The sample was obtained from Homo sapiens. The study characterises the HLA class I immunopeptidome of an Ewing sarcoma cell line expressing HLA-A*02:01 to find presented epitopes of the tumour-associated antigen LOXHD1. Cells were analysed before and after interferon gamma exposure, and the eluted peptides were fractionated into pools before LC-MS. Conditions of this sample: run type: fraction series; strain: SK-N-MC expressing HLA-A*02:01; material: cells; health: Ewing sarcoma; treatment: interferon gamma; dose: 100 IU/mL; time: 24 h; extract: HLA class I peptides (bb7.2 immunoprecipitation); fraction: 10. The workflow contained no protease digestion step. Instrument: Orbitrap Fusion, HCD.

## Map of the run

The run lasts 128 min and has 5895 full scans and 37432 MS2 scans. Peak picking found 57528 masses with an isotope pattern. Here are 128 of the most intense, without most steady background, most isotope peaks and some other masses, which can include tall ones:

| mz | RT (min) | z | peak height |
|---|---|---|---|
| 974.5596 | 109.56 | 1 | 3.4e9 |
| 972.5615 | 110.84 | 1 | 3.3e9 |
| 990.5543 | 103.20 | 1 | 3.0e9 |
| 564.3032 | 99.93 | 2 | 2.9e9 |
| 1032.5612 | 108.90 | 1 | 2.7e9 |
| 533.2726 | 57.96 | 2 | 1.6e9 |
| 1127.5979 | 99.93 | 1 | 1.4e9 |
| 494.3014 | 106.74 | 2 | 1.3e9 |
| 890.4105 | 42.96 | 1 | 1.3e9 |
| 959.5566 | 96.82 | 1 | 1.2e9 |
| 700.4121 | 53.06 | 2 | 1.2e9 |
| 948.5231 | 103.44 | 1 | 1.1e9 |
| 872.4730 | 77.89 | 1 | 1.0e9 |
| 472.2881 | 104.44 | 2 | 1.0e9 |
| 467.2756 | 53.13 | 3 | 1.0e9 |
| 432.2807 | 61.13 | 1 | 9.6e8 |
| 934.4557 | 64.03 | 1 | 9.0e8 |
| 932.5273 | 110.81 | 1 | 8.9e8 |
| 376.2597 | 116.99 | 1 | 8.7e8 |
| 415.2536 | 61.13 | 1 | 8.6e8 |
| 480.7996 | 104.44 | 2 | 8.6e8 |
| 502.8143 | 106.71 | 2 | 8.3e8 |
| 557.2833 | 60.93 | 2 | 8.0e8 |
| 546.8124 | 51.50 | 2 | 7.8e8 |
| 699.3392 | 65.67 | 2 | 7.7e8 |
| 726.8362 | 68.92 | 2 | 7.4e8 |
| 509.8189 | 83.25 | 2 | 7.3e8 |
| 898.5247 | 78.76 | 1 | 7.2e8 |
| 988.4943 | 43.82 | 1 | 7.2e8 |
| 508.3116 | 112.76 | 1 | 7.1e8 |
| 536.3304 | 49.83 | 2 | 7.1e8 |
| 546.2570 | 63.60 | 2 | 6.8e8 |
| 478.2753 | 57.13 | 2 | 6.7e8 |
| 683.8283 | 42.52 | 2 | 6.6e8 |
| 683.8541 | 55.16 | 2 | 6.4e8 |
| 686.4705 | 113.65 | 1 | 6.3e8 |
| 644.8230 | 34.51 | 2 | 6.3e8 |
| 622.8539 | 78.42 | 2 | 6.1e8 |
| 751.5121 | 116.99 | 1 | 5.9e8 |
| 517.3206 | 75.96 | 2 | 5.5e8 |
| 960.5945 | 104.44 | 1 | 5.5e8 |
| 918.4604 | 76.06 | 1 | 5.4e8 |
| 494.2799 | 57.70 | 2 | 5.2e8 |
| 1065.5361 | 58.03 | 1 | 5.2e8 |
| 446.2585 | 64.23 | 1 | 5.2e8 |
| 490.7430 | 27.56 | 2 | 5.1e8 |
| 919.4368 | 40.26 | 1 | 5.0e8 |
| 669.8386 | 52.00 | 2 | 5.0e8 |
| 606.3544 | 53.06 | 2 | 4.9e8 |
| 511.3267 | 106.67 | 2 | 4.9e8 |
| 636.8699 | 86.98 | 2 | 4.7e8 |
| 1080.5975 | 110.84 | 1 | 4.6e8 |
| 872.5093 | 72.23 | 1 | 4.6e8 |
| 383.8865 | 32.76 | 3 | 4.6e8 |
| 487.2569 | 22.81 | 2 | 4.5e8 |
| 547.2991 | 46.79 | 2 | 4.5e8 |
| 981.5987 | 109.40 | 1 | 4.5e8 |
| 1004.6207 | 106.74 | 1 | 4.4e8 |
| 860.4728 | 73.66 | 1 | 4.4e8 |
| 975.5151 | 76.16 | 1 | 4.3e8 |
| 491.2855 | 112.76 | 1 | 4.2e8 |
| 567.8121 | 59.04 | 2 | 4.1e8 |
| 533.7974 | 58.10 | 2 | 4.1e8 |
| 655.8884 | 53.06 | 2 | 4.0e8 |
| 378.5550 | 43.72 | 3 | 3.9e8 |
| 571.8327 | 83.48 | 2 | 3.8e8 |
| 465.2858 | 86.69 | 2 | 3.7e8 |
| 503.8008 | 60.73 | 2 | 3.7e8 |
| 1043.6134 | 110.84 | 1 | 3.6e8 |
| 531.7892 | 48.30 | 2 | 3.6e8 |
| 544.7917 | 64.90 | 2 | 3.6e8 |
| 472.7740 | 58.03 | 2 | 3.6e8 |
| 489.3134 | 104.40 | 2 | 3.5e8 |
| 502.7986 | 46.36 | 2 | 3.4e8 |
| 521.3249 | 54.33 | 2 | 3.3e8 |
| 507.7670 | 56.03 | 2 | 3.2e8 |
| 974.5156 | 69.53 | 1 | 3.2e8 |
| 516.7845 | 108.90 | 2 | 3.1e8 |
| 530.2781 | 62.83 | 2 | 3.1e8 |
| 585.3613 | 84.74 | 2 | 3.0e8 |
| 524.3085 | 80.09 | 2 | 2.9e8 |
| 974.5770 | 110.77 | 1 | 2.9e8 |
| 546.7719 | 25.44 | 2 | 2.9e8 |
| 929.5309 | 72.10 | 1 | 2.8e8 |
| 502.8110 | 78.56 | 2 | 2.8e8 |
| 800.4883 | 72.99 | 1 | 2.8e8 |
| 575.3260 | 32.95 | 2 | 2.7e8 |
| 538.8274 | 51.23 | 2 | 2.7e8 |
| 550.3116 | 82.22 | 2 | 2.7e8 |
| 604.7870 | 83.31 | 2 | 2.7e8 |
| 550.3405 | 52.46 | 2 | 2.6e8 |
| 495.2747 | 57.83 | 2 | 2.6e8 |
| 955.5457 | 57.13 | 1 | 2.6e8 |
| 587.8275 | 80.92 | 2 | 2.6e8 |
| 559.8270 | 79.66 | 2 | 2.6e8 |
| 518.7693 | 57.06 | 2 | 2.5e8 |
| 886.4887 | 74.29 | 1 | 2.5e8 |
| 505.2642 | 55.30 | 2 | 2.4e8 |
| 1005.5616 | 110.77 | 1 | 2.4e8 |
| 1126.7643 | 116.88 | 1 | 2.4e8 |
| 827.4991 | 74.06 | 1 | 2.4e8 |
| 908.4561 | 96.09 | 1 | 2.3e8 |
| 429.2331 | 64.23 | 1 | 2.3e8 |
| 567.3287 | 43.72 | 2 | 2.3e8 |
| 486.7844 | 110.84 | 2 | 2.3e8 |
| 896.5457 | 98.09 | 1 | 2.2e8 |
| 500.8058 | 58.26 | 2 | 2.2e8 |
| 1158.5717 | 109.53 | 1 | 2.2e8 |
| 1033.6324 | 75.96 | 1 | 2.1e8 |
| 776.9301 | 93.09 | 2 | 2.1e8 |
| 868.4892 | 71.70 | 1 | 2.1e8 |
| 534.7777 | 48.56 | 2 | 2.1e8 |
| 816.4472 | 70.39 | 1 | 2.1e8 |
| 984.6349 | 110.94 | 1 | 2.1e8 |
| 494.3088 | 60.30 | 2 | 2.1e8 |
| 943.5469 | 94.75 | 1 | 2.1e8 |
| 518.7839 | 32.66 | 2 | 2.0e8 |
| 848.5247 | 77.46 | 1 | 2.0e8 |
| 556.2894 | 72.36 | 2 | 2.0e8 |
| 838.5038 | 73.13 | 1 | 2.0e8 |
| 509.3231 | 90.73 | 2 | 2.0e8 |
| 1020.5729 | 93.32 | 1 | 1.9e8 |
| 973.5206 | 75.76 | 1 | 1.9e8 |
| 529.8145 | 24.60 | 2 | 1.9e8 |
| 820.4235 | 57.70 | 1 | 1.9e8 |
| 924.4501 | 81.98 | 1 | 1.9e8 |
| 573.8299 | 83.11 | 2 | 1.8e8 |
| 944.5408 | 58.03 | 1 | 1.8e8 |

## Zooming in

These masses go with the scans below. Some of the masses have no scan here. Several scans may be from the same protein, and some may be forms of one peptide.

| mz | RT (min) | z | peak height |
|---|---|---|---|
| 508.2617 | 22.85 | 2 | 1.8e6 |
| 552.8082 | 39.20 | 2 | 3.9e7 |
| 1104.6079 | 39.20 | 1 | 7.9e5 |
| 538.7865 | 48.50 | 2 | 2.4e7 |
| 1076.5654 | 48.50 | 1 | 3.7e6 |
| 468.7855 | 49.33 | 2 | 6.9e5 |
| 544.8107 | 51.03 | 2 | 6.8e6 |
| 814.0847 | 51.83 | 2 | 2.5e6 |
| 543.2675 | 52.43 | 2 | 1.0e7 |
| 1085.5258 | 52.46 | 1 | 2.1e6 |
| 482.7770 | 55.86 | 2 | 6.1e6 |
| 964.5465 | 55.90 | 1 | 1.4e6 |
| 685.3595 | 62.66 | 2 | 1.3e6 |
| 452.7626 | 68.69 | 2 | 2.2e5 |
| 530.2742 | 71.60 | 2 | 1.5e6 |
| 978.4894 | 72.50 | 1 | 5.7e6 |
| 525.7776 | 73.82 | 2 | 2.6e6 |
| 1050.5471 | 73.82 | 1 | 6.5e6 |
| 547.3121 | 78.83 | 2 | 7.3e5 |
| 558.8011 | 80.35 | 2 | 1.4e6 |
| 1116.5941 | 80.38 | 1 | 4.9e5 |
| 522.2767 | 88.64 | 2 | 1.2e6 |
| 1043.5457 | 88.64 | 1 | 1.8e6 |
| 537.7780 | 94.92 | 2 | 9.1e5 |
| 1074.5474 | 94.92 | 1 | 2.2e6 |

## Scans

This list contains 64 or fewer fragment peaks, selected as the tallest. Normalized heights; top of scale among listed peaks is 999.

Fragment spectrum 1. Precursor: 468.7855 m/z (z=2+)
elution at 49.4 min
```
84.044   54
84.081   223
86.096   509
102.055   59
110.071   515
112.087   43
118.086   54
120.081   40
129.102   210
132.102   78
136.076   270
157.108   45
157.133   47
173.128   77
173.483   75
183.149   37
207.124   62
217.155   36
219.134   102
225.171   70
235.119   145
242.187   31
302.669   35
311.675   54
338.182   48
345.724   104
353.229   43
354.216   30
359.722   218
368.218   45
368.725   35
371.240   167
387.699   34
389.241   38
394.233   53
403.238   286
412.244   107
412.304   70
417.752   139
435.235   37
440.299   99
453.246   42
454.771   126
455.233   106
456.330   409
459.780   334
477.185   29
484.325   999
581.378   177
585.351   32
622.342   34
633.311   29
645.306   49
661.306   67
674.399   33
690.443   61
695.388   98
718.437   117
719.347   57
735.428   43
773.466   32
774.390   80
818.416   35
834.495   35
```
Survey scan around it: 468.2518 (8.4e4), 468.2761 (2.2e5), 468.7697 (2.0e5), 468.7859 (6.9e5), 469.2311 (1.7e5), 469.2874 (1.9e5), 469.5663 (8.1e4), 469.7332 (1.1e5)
Suggested sequence: RLTLPHSI, near certain
Protein: Ribosomal L1 domain-containing protein 1 (RSL1D1, O76021)
Fragment assignments: [(86.096, "immonium L/I"), (110.071, "immonium H"), (112.087, "immonium R-17"), (132.102, "y1"), (207.124, "int. PH-28"), (219.134, "y2"), (235.119, "int. PH"), (338.182, "y3-18"), (353.229, "b3-18"), (354.216, "b3-17"), (359.722, "b6(2+)"), (371.240, "b3"), (394.233, "b7-18(2+)"), (403.238, "b7(2+)"), (435.235, "y4-18"), (453.246, "y4"), (456.330, "a4"), (459.780, "p-18(2+)"), (484.325, "b4"), (581.378, "b5"), (690.443, "a6"), (718.437, "b6")]

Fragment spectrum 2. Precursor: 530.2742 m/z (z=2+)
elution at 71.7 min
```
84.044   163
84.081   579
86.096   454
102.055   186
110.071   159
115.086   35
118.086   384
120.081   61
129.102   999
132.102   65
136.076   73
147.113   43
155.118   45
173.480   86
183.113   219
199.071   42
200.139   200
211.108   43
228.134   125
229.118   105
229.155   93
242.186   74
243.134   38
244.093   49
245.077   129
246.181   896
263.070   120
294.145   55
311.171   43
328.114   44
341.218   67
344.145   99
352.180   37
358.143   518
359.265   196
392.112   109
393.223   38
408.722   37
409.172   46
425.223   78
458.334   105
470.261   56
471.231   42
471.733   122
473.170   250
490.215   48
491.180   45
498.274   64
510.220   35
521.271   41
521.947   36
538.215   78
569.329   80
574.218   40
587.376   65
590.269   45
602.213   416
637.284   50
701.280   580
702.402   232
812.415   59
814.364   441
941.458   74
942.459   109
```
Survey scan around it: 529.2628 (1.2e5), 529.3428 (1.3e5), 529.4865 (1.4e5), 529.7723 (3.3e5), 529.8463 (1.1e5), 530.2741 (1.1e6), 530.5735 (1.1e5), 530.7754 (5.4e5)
Suggested sequence: [-17.0265]-QVM[+15.9949]DEVIKV, near certain
Protein: Mitochondrial calcium uniporter regulator 1 (MCUR1, Q96AQ8)
Fragment assignments: [(84.044, "a1"), (84.081, "immonium K-17"), (86.096, "immonium L/I"), (102.055, "immonium E"), (118.086, "y1"), (183.113, "a2"), (211.108, "b2"), (229.118, "int. EV"), (229.155, "y2-17"), (242.186, "int. IK"), (245.077, "int. DE"), (246.181, "y2"), (263.070, "int. M[+15.9949]D"), (294.145, "b3-64"), (344.145, "int. DEV"), (358.143, "b3"), (359.265, "y3"), (392.112, "int. M[+15.9949]DE"), (393.223, "y7-64(2+)"), (409.172, "b4-64"), (425.223, "y7(2+)"), (458.334, "y4"), (471.733, "b8(2+)"), (473.170, "b4"), (491.180, "int. VM[+15.9949]DE"), (498.274, "p-64(2+)"), (521.271, "p-18(2+)"), (538.215, "b5-64"), (574.218, "a5"), (587.376, "y5"), (602.213, "b5"), (637.284, "b6-64"), (701.280, "b6"), (702.402, "y6"), (814.364, "b7"), (942.459, "b8")]
Another precursor seems to contribute: NLIEVNEEV (2+), giving b2 228.134, b3 341.218, b4 470.261, y4 490.215, b5 569.329, b7 812.415, b8 941.458

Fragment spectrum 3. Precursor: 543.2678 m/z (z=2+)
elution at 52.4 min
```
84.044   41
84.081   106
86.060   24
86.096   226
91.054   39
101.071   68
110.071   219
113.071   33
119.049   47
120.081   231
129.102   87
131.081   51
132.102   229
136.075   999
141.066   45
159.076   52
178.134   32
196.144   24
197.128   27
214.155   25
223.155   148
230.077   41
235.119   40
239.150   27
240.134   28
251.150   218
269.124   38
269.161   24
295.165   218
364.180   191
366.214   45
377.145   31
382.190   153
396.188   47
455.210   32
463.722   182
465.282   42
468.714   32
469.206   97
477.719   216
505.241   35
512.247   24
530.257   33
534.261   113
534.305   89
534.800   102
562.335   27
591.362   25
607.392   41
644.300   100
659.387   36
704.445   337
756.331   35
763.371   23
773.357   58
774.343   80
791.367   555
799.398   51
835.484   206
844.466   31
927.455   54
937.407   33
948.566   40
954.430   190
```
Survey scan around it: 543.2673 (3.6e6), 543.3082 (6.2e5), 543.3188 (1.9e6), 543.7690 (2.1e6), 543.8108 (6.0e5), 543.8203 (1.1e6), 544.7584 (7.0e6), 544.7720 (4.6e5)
Suggested sequence: GTQKDNFYL, near certain
Protein: BAH and coiled-coil domain-containing protein 1 (BAHCC1, Q9P281)
Fragment assignments: [(84.044, "immonium Q-17"), (84.081, "immonium K-17"), (86.096, "immonium L/I"), (101.071, "immonium Q"), (120.081, "immonium F"), (131.081, "a2"), (132.102, "y1"), (136.075, "immonium Y"), (141.066, "b2-18"), (159.076, "b2"), (230.077, "int. DN"), (269.124, "b3-18"), (295.165, "y2"), (377.145, "int. DNF"), (396.188, "b7(2+)"), (468.714, "b8-18(2+)"), (469.206, "b8-17(2+)"), (477.719, "b8(2+)"), (505.241, "int. KDNF"), (512.247, "b5-18"), (530.257, "b5"), (534.261, "p-18(2+)"), (644.300, "b6"), (763.371, "a7"), (773.357, "b7-18"), (774.343, "b7-17"), (791.367, "b7"), (799.398, "y6"), (927.455, "y7"), (937.407, "b8-17"), (954.430, "b8")]

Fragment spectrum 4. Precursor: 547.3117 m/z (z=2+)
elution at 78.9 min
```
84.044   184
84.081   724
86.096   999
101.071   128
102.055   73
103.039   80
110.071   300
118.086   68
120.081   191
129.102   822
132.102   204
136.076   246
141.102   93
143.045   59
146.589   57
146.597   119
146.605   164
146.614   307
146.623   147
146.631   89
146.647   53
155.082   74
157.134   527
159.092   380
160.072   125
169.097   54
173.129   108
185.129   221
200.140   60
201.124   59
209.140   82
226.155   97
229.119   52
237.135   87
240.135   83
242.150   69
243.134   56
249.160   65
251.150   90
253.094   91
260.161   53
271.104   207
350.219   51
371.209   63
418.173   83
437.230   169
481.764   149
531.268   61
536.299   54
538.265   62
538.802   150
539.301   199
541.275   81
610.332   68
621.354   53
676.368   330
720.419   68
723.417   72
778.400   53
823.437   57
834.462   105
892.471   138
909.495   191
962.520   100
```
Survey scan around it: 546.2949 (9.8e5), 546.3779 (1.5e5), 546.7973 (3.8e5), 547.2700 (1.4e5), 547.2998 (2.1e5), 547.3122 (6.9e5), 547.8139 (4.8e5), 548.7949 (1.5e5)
Suggested sequence: ALWLHVNQL, near certain
Protein: Proline-serine-threonine phosphatase-interacting protein 2 (PSTPIP2, Q9H939)
Fragment assignments: [(84.044, "immonium Q-17"), (86.096, "immonium L/I"), (101.071, "immonium Q"), (110.071, "immonium H"), (132.102, "y1"), (157.134, "a2"), (159.092, "immonium W"), (185.129, "b2"), (242.150, "y2-18"), (243.134, "y2-17"), (260.161, "y2"), (350.219, "int. LHV"), (371.209, "b3"), (437.230, "int. WLH"), (481.764, "b8(2+)"), (536.299, "int. WLHV"), (538.802, "p-17(2+)"), (539.301, "p-17(2+) M+1"), (610.332, "y5"), (621.354, "b5"), (720.419, "b6"), (723.417, "y6"), (834.462, "b7"), (892.471, "y7-17"), (909.495, "y7"), (962.520, "b8")]

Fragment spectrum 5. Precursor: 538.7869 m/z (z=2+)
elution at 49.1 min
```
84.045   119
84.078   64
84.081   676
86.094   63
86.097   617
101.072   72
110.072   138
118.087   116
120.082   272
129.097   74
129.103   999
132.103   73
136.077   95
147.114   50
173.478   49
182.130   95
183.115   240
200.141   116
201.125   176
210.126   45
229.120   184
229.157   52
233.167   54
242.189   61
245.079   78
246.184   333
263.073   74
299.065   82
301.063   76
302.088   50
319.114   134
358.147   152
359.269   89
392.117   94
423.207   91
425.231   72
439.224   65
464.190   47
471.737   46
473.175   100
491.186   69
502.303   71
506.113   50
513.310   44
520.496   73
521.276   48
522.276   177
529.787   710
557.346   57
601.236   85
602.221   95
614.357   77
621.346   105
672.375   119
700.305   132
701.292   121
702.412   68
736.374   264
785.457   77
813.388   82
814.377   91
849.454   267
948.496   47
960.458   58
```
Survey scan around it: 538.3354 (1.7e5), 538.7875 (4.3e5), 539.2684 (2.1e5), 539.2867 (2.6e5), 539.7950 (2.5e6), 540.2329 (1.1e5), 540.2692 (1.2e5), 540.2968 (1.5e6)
Compared with scan 2, the neutral mass is about 17.03 Da heavier. Shared peaks include that scan's y1, y2, y3, y6 and y7(2+).
Suggested sequence: QVM[+15.9949]DEVIKV, near certain
Protein: Mitochondrial calcium uniporter regulator 1 (MCUR1, Q96AQ8)
Fragment assignments: [(84.045, "immonium E-18"), (84.081, "immonium K-17"), (86.097, "immonium L/I"), (101.072, "a1"), (118.087, "y1"), (200.141, "a2"), (210.126, "b2-18"), (229.157, "y2-17"), (246.184, "y2"), (358.147, "b3-17"), (359.269, "y3"), (392.117, "int. M[+15.9949]DE"), (425.231, "y7(2+)"), (471.737, "b8-17(2+)"), (473.175, "b4-17"), (491.186, "int. VM[+15.9949]DE"), (529.787, "p-18(2+)"), (601.236, "b5-18"), (602.221, "b5-17"), (700.305, "b6-18"), (701.292, "b6-17"), (702.412, "y6"), (813.388, "b7-18"), (814.377, "b7-17"), (849.454, "y7")]

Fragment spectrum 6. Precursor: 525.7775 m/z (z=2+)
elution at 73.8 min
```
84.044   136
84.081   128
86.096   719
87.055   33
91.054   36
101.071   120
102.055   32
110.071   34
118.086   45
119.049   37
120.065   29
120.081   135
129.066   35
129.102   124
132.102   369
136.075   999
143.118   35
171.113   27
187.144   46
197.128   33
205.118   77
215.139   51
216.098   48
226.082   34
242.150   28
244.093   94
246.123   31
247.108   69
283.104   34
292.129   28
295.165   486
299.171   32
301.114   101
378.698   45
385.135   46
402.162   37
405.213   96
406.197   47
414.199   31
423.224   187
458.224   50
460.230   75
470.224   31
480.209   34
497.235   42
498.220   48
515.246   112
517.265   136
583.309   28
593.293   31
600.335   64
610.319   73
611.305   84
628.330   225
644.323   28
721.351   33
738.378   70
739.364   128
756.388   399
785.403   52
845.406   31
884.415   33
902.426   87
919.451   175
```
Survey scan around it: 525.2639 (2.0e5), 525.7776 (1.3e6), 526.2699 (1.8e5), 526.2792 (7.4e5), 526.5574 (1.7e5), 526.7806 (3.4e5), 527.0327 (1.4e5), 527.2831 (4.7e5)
Suggested sequence: LTNEGIQYL, near certain
Protein: Small ribosomal subunit protein eS10 (RPS10, P46783)
Fragment assignments: [(84.044, "immonium E-18"), (86.096, "immonium L/I"), (87.055, "immonium N"), (101.071, "immonium Q"), (102.055, "immonium E"), (132.102, "y1"), (136.075, "immonium Y"), (143.118, "int. GI-28"), (171.113, "int. GI"), (187.144, "a2"), (197.128, "b2-18"), (215.139, "b2"), (216.098, "int. TN"), (226.082, "int. NE-18"), (242.150, "int. IQ"), (244.093, "int. NE"), (283.104, "int. NEG-18"), (292.129, "int. QY"), (295.165, "y2"), (299.171, "int. GIQ"), (301.114, "int. NEG"), (402.162, "int. TNEG"), (405.213, "y3-18"), (406.197, "y3-17"), (414.199, "int. NEGI"), (423.224, "y3"), (458.224, "b4"), (497.235, "b5-18"), (498.220, "b5-17"), (515.246, "b5"), (517.265, "p-17(2+)"), (600.335, "a6"), (610.319, "b6-18"), (611.305, "b6-17"), (628.330, "b6"), (738.378, "b7-18"), (739.364, "b7-17"), (756.388, "b7"), (902.426, "b8-17"), (919.451, "b8")]

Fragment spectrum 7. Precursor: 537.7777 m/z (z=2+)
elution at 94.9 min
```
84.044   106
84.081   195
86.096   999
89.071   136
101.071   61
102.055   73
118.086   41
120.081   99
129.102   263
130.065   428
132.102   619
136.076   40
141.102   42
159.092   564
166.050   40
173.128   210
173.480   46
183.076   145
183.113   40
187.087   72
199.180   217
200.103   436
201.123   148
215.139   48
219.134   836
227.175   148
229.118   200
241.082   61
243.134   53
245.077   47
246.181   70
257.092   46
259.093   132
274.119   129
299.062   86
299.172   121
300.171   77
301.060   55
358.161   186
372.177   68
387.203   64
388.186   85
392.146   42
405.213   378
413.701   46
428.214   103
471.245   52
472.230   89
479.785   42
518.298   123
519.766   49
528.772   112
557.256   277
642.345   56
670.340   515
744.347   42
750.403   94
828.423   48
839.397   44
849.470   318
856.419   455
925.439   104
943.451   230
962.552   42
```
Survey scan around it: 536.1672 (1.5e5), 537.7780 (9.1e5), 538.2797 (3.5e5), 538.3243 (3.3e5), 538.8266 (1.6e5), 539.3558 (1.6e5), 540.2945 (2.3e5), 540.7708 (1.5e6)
Suggested sequence: AQVEEIWSL, near certain
Protein: Ubiquitin carboxyl-terminal hydrolase isozyme L5 (UCHL5, Q9Y5K5)
Fragment assignments: [(84.044, "immonium E-18"), (86.096, "immonium L/I"), (101.071, "immonium Q"), (102.055, "immonium E"), (132.102, "y1"), (159.092, "immonium W"), (183.076, "b2-17"), (200.103, "b2"), (201.123, "y2-18"), (215.139, "int. EI-28"), (219.134, "y2"), (229.118, "int. VE"), (241.082, "int. EE-18"), (243.134, "int. EI"), (259.093, "int. EE"), (274.119, "int. WS"), (299.172, "b3"), (300.171, "int. IW"), (358.161, "int. VEE"), (372.177, "int. EEI"), (387.203, "y3-18"), (405.213, "y3"), (428.214, "b4"), (471.245, "int. VEEI"), (518.298, "y4"), (528.772, "p-18(2+)"), (557.256, "b5"), (642.345, "a6"), (670.340, "b6"), (828.423, "a7"), (839.397, "b7-17"), (856.419, "b7"), (925.439, "b8-18"), (943.451, "b8")]

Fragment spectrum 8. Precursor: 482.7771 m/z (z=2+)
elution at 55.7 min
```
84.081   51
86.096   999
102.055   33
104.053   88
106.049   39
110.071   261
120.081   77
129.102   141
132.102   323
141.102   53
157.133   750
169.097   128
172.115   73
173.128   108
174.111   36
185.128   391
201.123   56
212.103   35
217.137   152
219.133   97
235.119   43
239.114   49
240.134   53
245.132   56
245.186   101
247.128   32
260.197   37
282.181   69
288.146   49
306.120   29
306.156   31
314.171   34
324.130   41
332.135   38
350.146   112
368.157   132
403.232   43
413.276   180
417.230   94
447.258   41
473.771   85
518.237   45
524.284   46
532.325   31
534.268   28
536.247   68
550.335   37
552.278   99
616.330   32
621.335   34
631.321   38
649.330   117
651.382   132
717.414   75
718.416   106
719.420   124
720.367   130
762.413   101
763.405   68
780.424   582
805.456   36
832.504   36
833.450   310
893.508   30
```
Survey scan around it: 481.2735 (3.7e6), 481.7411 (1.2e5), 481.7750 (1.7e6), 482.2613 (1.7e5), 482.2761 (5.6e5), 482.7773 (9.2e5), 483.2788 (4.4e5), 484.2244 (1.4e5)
Suggested sequence: ALETHPALL, near certain
Protein: DNA-binding protein inhibitor ID-4 (ID4, P47928)
Fragment assignments: [(86.096, "immonium L/I"), (102.055, "immonium E"), (110.071, "immonium H"), (132.102, "y1"), (141.102, "int. PA-28"), (157.133, "a2"), (169.097, "int. PA"), (185.128, "b2"), (235.119, "int. HP"), (239.114, "int. TH"), (245.186, "y2"), (282.181, "int. PAL"), (306.156, "int. HPA"), (314.171, "b3"), (350.146, "int. ETH-18"), (368.157, "int. ETH"), (413.276, "y4"), (417.230, "b8(2+)"), (447.258, "y8(2+)"), (473.771, "p-18(2+)"), (524.284, "a5"), (534.268, "b5-18"), (550.335, "y5"), (552.278, "b5"), (621.335, "a6"), (631.321, "b6-18"), (649.330, "b6"), (651.382, "y6"), (720.367, "b7"), (762.413, "y7-18"), (780.424, "y7"), (805.456, "a8"), (833.450, "b8"), (893.508, "y8")]

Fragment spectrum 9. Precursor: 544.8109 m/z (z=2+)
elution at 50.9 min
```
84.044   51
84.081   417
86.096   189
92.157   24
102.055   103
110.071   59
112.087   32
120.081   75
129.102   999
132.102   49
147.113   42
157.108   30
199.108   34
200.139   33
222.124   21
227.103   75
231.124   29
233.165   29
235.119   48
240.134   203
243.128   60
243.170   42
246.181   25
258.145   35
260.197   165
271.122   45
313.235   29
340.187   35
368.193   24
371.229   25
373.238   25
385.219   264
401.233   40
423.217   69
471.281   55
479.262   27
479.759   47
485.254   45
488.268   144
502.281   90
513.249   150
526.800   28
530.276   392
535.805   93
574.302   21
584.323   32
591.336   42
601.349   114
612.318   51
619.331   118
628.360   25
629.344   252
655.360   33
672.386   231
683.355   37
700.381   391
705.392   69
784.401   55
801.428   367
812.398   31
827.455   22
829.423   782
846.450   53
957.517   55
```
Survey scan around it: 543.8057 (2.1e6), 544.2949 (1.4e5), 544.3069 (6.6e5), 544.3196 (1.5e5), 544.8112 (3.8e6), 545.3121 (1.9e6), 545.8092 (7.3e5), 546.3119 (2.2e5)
Suggested sequence: RMLEVAEKL, near certain
Protein: GDNF-inducible zinc finger protein 1 (GZF1, Q9H116)
Fragment assignments: [(84.044, "immonium E-18"), (84.081, "immonium K-17"), (86.096, "immonium L/I"), (102.055, "immonium E"), (112.087, "immonium R-17"), (132.102, "y1"), (243.170, "y2-17"), (260.197, "y2"), (271.122, "b2-17"), (371.229, "y3-18"), (373.238, "a3"), (401.233, "b3"), (479.262, "b8(2+)"), (502.281, "a4"), (513.249, "b4-17"), (530.276, "b4"), (535.805, "p-18(2+)"), (601.349, "a5"), (612.318, "b5-17"), (629.344, "b5"), (672.386, "a6"), (683.355, "b6-17"), (700.381, "b6"), (801.428, "a7"), (812.398, "b7-17"), (829.423, "b7"), (957.517, "b8")]
Another precursor seems to contribute: RLDPHPELL (2+), giving b3 385.219, y4 471.281, b5 619.331, y6 705.392

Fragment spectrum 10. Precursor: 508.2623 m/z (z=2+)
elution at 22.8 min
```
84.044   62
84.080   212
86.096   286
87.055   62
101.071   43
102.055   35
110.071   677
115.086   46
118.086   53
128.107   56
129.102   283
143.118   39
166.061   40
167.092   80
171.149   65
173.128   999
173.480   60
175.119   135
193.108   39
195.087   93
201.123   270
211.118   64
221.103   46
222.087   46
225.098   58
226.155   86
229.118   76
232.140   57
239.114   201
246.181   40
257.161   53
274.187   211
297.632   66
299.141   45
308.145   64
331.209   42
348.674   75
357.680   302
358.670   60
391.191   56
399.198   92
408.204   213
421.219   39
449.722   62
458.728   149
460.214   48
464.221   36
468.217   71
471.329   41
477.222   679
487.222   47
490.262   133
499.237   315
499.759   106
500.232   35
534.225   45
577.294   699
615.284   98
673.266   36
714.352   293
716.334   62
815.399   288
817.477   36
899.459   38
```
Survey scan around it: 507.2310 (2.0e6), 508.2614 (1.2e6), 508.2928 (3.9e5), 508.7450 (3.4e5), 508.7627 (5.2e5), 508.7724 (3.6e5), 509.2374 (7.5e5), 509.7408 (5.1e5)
Suggested sequence: SLTHSTDRV, near certain
Protein: Palladin (PALLD, Q8WX93)
Fragment assignments: [(86.096, "immonium L/I"), (110.071, "immonium H"), (118.086, "y1"), (173.128, "a2"), (201.123, "b2"), (211.118, "int. TH-28"), (221.103, "int. TH-18"), (225.098, "int. HS"), (239.114, "int. TH"), (257.161, "y2-17"), (274.187, "y2"), (348.674, "y6-18(2+)"), (357.680, "y6(2+)"), (399.198, "y7-18(2+)"), (408.204, "y7(2+)"), (421.219, "b4-18"), (449.722, "b8(2+)"), (460.214, "int. STDR"), (490.262, "y4"), (577.294, "y5"), (714.352, "y6"), (815.399, "y7")]

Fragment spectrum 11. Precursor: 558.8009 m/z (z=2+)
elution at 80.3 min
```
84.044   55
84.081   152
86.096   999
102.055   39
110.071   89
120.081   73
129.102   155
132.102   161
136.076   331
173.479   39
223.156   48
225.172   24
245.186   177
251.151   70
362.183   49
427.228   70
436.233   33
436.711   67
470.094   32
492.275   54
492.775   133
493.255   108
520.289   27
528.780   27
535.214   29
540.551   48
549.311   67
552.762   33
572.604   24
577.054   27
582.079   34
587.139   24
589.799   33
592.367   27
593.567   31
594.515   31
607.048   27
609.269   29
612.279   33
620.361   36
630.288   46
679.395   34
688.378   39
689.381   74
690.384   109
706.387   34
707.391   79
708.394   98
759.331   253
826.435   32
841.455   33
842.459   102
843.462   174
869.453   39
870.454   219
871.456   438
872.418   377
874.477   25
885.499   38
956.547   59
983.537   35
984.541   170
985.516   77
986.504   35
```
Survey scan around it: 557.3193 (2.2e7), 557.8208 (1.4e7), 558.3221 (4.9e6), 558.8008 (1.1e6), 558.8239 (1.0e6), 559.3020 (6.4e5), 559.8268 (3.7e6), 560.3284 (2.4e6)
Suggested sequence: HLESYEILL, near certain
Protein: WASH complex subunit 4 (WASHC4, Q2M389)
Fragment assignments: [(84.044, "immonium E-18"), (86.096, "immonium L/I"), (102.055, "immonium E"), (110.071, "immonium H"), (132.102, "y1"), (136.076, "immonium Y"), (223.156, "a2"), (245.186, "y2"), (251.151, "b2"), (362.183, "b3-18"), (436.711, "b7(2+)"), (493.255, "b8(2+)"), (612.279, "b5-18"), (630.288, "b5"), (759.331, "b6"), (872.418, "b7")]

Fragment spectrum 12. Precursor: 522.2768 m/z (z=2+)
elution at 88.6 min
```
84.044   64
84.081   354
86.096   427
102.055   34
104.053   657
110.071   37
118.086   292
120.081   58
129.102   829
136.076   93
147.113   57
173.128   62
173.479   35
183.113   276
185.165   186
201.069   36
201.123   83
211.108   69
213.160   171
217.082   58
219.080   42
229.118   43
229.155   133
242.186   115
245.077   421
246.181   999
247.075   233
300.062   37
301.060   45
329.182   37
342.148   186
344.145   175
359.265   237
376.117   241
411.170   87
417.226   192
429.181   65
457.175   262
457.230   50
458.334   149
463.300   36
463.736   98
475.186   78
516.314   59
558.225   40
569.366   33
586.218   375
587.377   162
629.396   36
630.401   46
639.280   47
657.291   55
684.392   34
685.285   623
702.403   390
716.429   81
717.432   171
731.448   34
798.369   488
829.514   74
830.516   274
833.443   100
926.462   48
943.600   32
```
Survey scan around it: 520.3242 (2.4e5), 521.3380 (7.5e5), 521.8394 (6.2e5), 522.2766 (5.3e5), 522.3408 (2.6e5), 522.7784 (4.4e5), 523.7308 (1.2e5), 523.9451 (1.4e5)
Relative to scan 2, this peptide measures about 15.99 Da lighter. Recurring here: that scan's b2, y1, y2, y3, y4, y5 and y6. Shifted by that mass: scan 2's b3 to 342.148, b4 to 457.175, b5 to 586.218, b6 to 685.285, b7 to 798.369.
Suggested sequence: [-17.0265]-QVMDEVIKV, near certain
Protein: Mitochondrial calcium uniporter regulator 1 (MCUR1, Q96AQ8)
Fragment assignments: [(84.044, "a1"), (84.081, "immonium K-17"), (86.096, "immonium L/I"), (102.055, "immonium E"), (104.053, "immonium M"), (118.086, "y1"), (183.113, "a2"), (185.165, "int. VI-28"), (201.123, "int. EV-28"), (211.108, "b2"), (213.160, "int. VI"), (217.082, "int. DE-28"), (219.080, "int. MD-28"), (229.118, "int. EV"), (229.155, "y2-17"), (242.186, "int. IK"), (245.077, "int. DE"), (246.181, "y2"), (247.075, "int. MD"), (342.148, "b3"), (344.145, "int. DEV"), (359.265, "y3"), (376.117, "int. MDE"), (417.226, "y7(2+)"), (429.181, "a4"), (457.175, "b4"), (457.230, "int. DEVI"), (458.334, "y4"), (463.736, "b8(2+)"), (475.186, "int. VMDE"), (558.225, "a5"), (569.366, "y5-18"), (586.218, "b5"), (587.377, "y5"), (657.291, "a6"), (684.392, "y6-18"), (685.285, "b6"), (702.403, "y6"), (798.369, "b7"), (833.443, "y7"), (926.462, "b8")]

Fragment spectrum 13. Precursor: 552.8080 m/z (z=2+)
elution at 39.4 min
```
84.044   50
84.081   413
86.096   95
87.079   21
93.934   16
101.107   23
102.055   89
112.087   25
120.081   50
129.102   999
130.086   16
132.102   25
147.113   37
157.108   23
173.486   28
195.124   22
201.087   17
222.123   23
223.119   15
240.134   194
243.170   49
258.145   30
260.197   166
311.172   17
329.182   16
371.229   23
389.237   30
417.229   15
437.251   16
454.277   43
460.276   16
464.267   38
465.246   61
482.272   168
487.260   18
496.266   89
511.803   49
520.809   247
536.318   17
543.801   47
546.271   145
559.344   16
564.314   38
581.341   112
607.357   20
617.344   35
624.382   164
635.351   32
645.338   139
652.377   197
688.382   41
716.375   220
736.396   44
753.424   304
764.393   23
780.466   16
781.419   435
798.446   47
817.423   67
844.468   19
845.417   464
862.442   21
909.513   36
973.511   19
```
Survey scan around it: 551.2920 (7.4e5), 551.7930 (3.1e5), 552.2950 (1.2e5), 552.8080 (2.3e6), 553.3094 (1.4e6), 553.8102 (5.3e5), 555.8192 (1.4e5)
Compared with scan 9, this peptide measures about 15.99 Da heavier. Recurring here: that scan's y1 and y2. Shifted by that mass: scan 9's b3 to 417.229, b4 to 546.271, b5 to 645.338, b6 to 716.375, b7 to 845.417.
Suggested sequence: RM[+15.9949]LEVAEKL, near certain
Protein: GDNF-inducible zinc finger protein 1 (GZF1, Q9H116)
Fragment assignments: [(84.044, "immonium E-18"), (84.081, "immonium K-17"), (86.096, "immonium L/I"), (101.107, "immonium K"), (102.055, "immonium E"), (112.087, "immonium R-17"), (132.102, "y1"), (243.170, "y2-17"), (260.197, "y2"), (311.172, "int. AEK-18"), (329.182, "int. AEK"), (371.229, "y3-18"), (389.237, "y3"), (417.229, "b3"), (460.276, "y4"), (482.272, "b4-64"), (487.260, "b8(2+)"), (520.809, "p-64(2+)"), (543.801, "p-18(2+)"), (546.271, "b4"), (559.344, "y5"), (581.341, "b5-64"), (617.344, "a5"), (645.338, "b5"), (652.377, "b6-64"), (688.382, "y6"), (716.375, "b6"), (781.419, "b7-64"), (817.423, "a7"), (845.417, "b7"), (909.513, "b8-64"), (973.511, "b8")]

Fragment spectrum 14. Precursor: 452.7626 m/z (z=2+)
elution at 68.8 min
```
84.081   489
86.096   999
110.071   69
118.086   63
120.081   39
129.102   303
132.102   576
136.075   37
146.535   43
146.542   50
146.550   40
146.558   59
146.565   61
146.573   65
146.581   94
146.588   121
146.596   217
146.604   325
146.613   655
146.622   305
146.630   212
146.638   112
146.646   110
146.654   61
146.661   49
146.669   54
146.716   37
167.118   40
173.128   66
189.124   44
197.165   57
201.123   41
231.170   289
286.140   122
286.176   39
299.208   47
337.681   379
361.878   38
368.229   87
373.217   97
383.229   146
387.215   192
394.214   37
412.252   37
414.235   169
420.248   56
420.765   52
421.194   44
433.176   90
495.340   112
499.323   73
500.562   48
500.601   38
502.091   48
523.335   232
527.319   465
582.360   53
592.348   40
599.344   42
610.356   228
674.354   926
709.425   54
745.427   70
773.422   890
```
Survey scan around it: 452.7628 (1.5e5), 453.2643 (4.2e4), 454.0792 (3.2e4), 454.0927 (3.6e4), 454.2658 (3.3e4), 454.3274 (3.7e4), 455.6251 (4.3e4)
Suggested sequence: KLGDLM[+15.9949]VL, very likely
Protein: Probable ATP-dependent RNA helicase DHX37 (DHX37, Q8IY37)
Fragment assignments: [(84.081, "immonium K-17"), (86.096, "immonium L/I"), (132.102, "y1"), (231.170, "y2"), (286.140, "int. LGD"), (299.208, "b3"), (337.681, "b6(2+)"), (387.215, "b7(2+)"), (414.235, "b4"), (420.765, "p-64(2+)"), (433.176, "int. GDLM[+15.9949]"), (499.323, "a5"), (527.319, "b5"), (599.344, "y6-64"), (610.356, "b6-64"), (674.354, "b6"), (709.425, "b7-64"), (745.427, "a7"), (773.422, "b7")]

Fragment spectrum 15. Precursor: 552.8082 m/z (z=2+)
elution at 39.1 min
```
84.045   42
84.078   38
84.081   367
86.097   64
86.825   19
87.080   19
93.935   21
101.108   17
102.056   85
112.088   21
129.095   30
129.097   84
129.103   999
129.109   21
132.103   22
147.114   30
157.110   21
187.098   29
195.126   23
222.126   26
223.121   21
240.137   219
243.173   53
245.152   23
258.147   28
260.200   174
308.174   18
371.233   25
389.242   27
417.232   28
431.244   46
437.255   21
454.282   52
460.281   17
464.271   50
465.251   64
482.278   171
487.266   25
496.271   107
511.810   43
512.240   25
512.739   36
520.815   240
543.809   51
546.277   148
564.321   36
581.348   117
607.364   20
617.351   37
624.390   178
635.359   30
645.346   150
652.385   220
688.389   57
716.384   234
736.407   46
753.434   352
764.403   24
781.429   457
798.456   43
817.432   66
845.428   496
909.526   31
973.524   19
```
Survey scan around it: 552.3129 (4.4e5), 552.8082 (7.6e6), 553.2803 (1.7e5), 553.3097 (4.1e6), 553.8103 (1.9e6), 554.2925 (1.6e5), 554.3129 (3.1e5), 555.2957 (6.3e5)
Same precursor as scan 13 and at about the same time. Recurring here: scan 13's b7, b8, b8(2+), y1, y2, y3, y4 and y6.
Suggested sequence: RM[+15.9949]LEVAEKL, near certain
Protein: GDNF-inducible zinc finger protein 1 (GZF1, Q9H116)
Fragment assignments: [(84.045, "immonium E-18"), (84.081, "immonium K-17"), (86.097, "immonium L/I"), (101.108, "immonium K"), (102.056, "immonium E"), (112.088, "immonium R-17"), (132.103, "y1"), (243.173, "y2-17"), (260.200, "y2"), (371.233, "y3-18"), (389.242, "y3"), (417.232, "b3"), (460.281, "y4"), (482.278, "b4-64"), (487.266, "b8(2+)"), (520.815, "p-64(2+)"), (543.809, "p-18(2+)"), (546.277, "b4"), (581.348, "b5-64"), (617.351, "a5"), (645.346, "b5"), (652.385, "b6-64"), (688.389, "y6"), (716.384, "b6"), (781.429, "b7-64"), (817.432, "a7"), (845.428, "b7"), (909.526, "b8-64"), (973.524, "b8")]

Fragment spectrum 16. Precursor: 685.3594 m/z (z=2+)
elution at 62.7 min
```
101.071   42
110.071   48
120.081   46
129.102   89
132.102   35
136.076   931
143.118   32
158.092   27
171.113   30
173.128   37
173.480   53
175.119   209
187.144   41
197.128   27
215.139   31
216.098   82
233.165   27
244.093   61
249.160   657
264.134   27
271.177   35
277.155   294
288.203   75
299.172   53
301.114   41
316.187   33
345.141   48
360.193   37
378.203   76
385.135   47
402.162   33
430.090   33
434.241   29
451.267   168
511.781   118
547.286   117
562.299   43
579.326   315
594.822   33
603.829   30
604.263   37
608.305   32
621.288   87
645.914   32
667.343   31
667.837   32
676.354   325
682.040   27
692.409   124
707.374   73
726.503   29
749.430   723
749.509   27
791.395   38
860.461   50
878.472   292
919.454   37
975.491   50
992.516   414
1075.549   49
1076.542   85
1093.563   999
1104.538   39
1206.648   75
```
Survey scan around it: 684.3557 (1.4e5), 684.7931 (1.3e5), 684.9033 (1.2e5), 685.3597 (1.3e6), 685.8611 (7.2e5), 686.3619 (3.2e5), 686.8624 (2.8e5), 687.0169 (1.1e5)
Suggested sequence: YLTNEGIQYLR, near certain
Protein: Small ribosomal subunit protein eS10 (RPS10, P46783)
Fragment assignments: [(101.071, "immonium Q"), (136.076, "immonium Y"), (143.118, "int. GI-28"), (158.092, "y1-17"), (171.113, "int. GI"), (175.119, "y1"), (187.144, "int. LT-28"), (197.128, "int. LT-18"), (215.139, "int. LT"), (216.098, "int. TN"), (244.093, "int. NE"), (249.160, "a2"), (271.177, "y2-17"), (277.155, "b2"), (288.203, "y2"), (299.172, "int. GIQ"), (301.114, "int. NEG"), (345.141, "int. TNE"), (360.193, "b3-18"), (378.203, "b3"), (402.162, "int. TNEG"), (434.241, "y3-17"), (451.267, "y3"), (547.286, "y9(2+)"), (562.299, "y4-17"), (579.326, "y4"), (594.822, "y10-18(2+)"), (603.829, "y10(2+)"), (604.263, "b5-17"), (621.288, "b5"), (676.354, "p-18(2+)"), (692.409, "y5"), (749.430, "y6"), (791.395, "b7"), (860.461, "y7-18"), (878.472, "y7"), (919.454, "b8"), (975.491, "y8-17"), (992.516, "y8"), (1075.549, "y9-18"), (1076.542, "y9-17"), (1093.563, "y9"), (1206.648, "y10")]

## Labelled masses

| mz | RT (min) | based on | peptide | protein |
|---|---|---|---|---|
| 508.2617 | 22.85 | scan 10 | SLTHSTDRV | PALLD |
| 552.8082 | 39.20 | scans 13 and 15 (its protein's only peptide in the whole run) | RM[+15.9949]LEVAEKL | GZF1 (rests on one peptide) |
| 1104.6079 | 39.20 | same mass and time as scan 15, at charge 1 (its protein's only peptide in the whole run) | RM[+15.9949]LEVAEKL | GZF1 (rests on one peptide) |
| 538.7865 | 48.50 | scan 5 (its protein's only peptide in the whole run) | QVM[+15.9949]DEVIKV | MCUR1 (rests on one peptide) |
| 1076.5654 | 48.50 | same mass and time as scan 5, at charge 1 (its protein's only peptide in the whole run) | QVM[+15.9949]DEVIKV | MCUR1 (rests on one peptide) |
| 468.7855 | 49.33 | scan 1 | RLTLPHSI | RSL1D1 |
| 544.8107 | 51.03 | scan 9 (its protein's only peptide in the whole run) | RMLEVAEKL | GZF1 (rests on one peptide) |
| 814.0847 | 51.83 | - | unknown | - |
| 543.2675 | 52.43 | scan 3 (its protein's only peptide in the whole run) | GTQKDNFYL | BAHCC1 (rests on one peptide) |
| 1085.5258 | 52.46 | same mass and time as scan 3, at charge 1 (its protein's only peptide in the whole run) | GTQKDNFYL | BAHCC1 (rests on one peptide) |
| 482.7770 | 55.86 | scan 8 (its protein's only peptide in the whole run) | ALETHPALL | ID4 (rests on one peptide) |
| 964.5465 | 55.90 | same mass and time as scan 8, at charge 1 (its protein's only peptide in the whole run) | ALETHPALL | ID4 (rests on one peptide) |
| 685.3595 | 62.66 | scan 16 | YLTNEGIQYLR | RPS10 |
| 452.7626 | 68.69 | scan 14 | KLGDLM[+15.9949]VL | DHX37 |
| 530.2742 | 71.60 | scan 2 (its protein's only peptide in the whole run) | [-17.0265]-QVM[+15.9949]DEVIKV | MCUR1 (rests on one peptide) |
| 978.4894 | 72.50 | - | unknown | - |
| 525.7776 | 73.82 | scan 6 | LTNEGIQYL | RPS10 |
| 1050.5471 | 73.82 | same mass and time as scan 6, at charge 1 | LTNEGIQYL | RPS10 |
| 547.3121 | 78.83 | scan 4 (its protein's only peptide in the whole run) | ALWLHVNQL | PSTPIP2 (rests on one peptide) |
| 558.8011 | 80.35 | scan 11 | HLESYEILL | WASHC4 |
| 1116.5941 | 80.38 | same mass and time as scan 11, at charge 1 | HLESYEILL | WASHC4 |
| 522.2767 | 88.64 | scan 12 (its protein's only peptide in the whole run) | [-17.0265]-QVMDEVIKV | MCUR1 (rests on one peptide) |
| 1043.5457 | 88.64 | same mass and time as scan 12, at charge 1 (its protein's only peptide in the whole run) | [-17.0265]-QVMDEVIKV | MCUR1 (rests on one peptide) |
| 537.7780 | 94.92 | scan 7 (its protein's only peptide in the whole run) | AQVEEIWSL | UCHL5 (rests on one peptide) |
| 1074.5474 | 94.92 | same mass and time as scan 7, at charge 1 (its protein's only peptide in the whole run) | AQVEEIWSL | UCHL5 (rests on one peptide) |

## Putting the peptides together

- Scans 6 and 16: 2 peptides of Small ribosomal subunit protein eS10 (RPS10, P46783). These scans cover residues 70-80 of its 165 residues.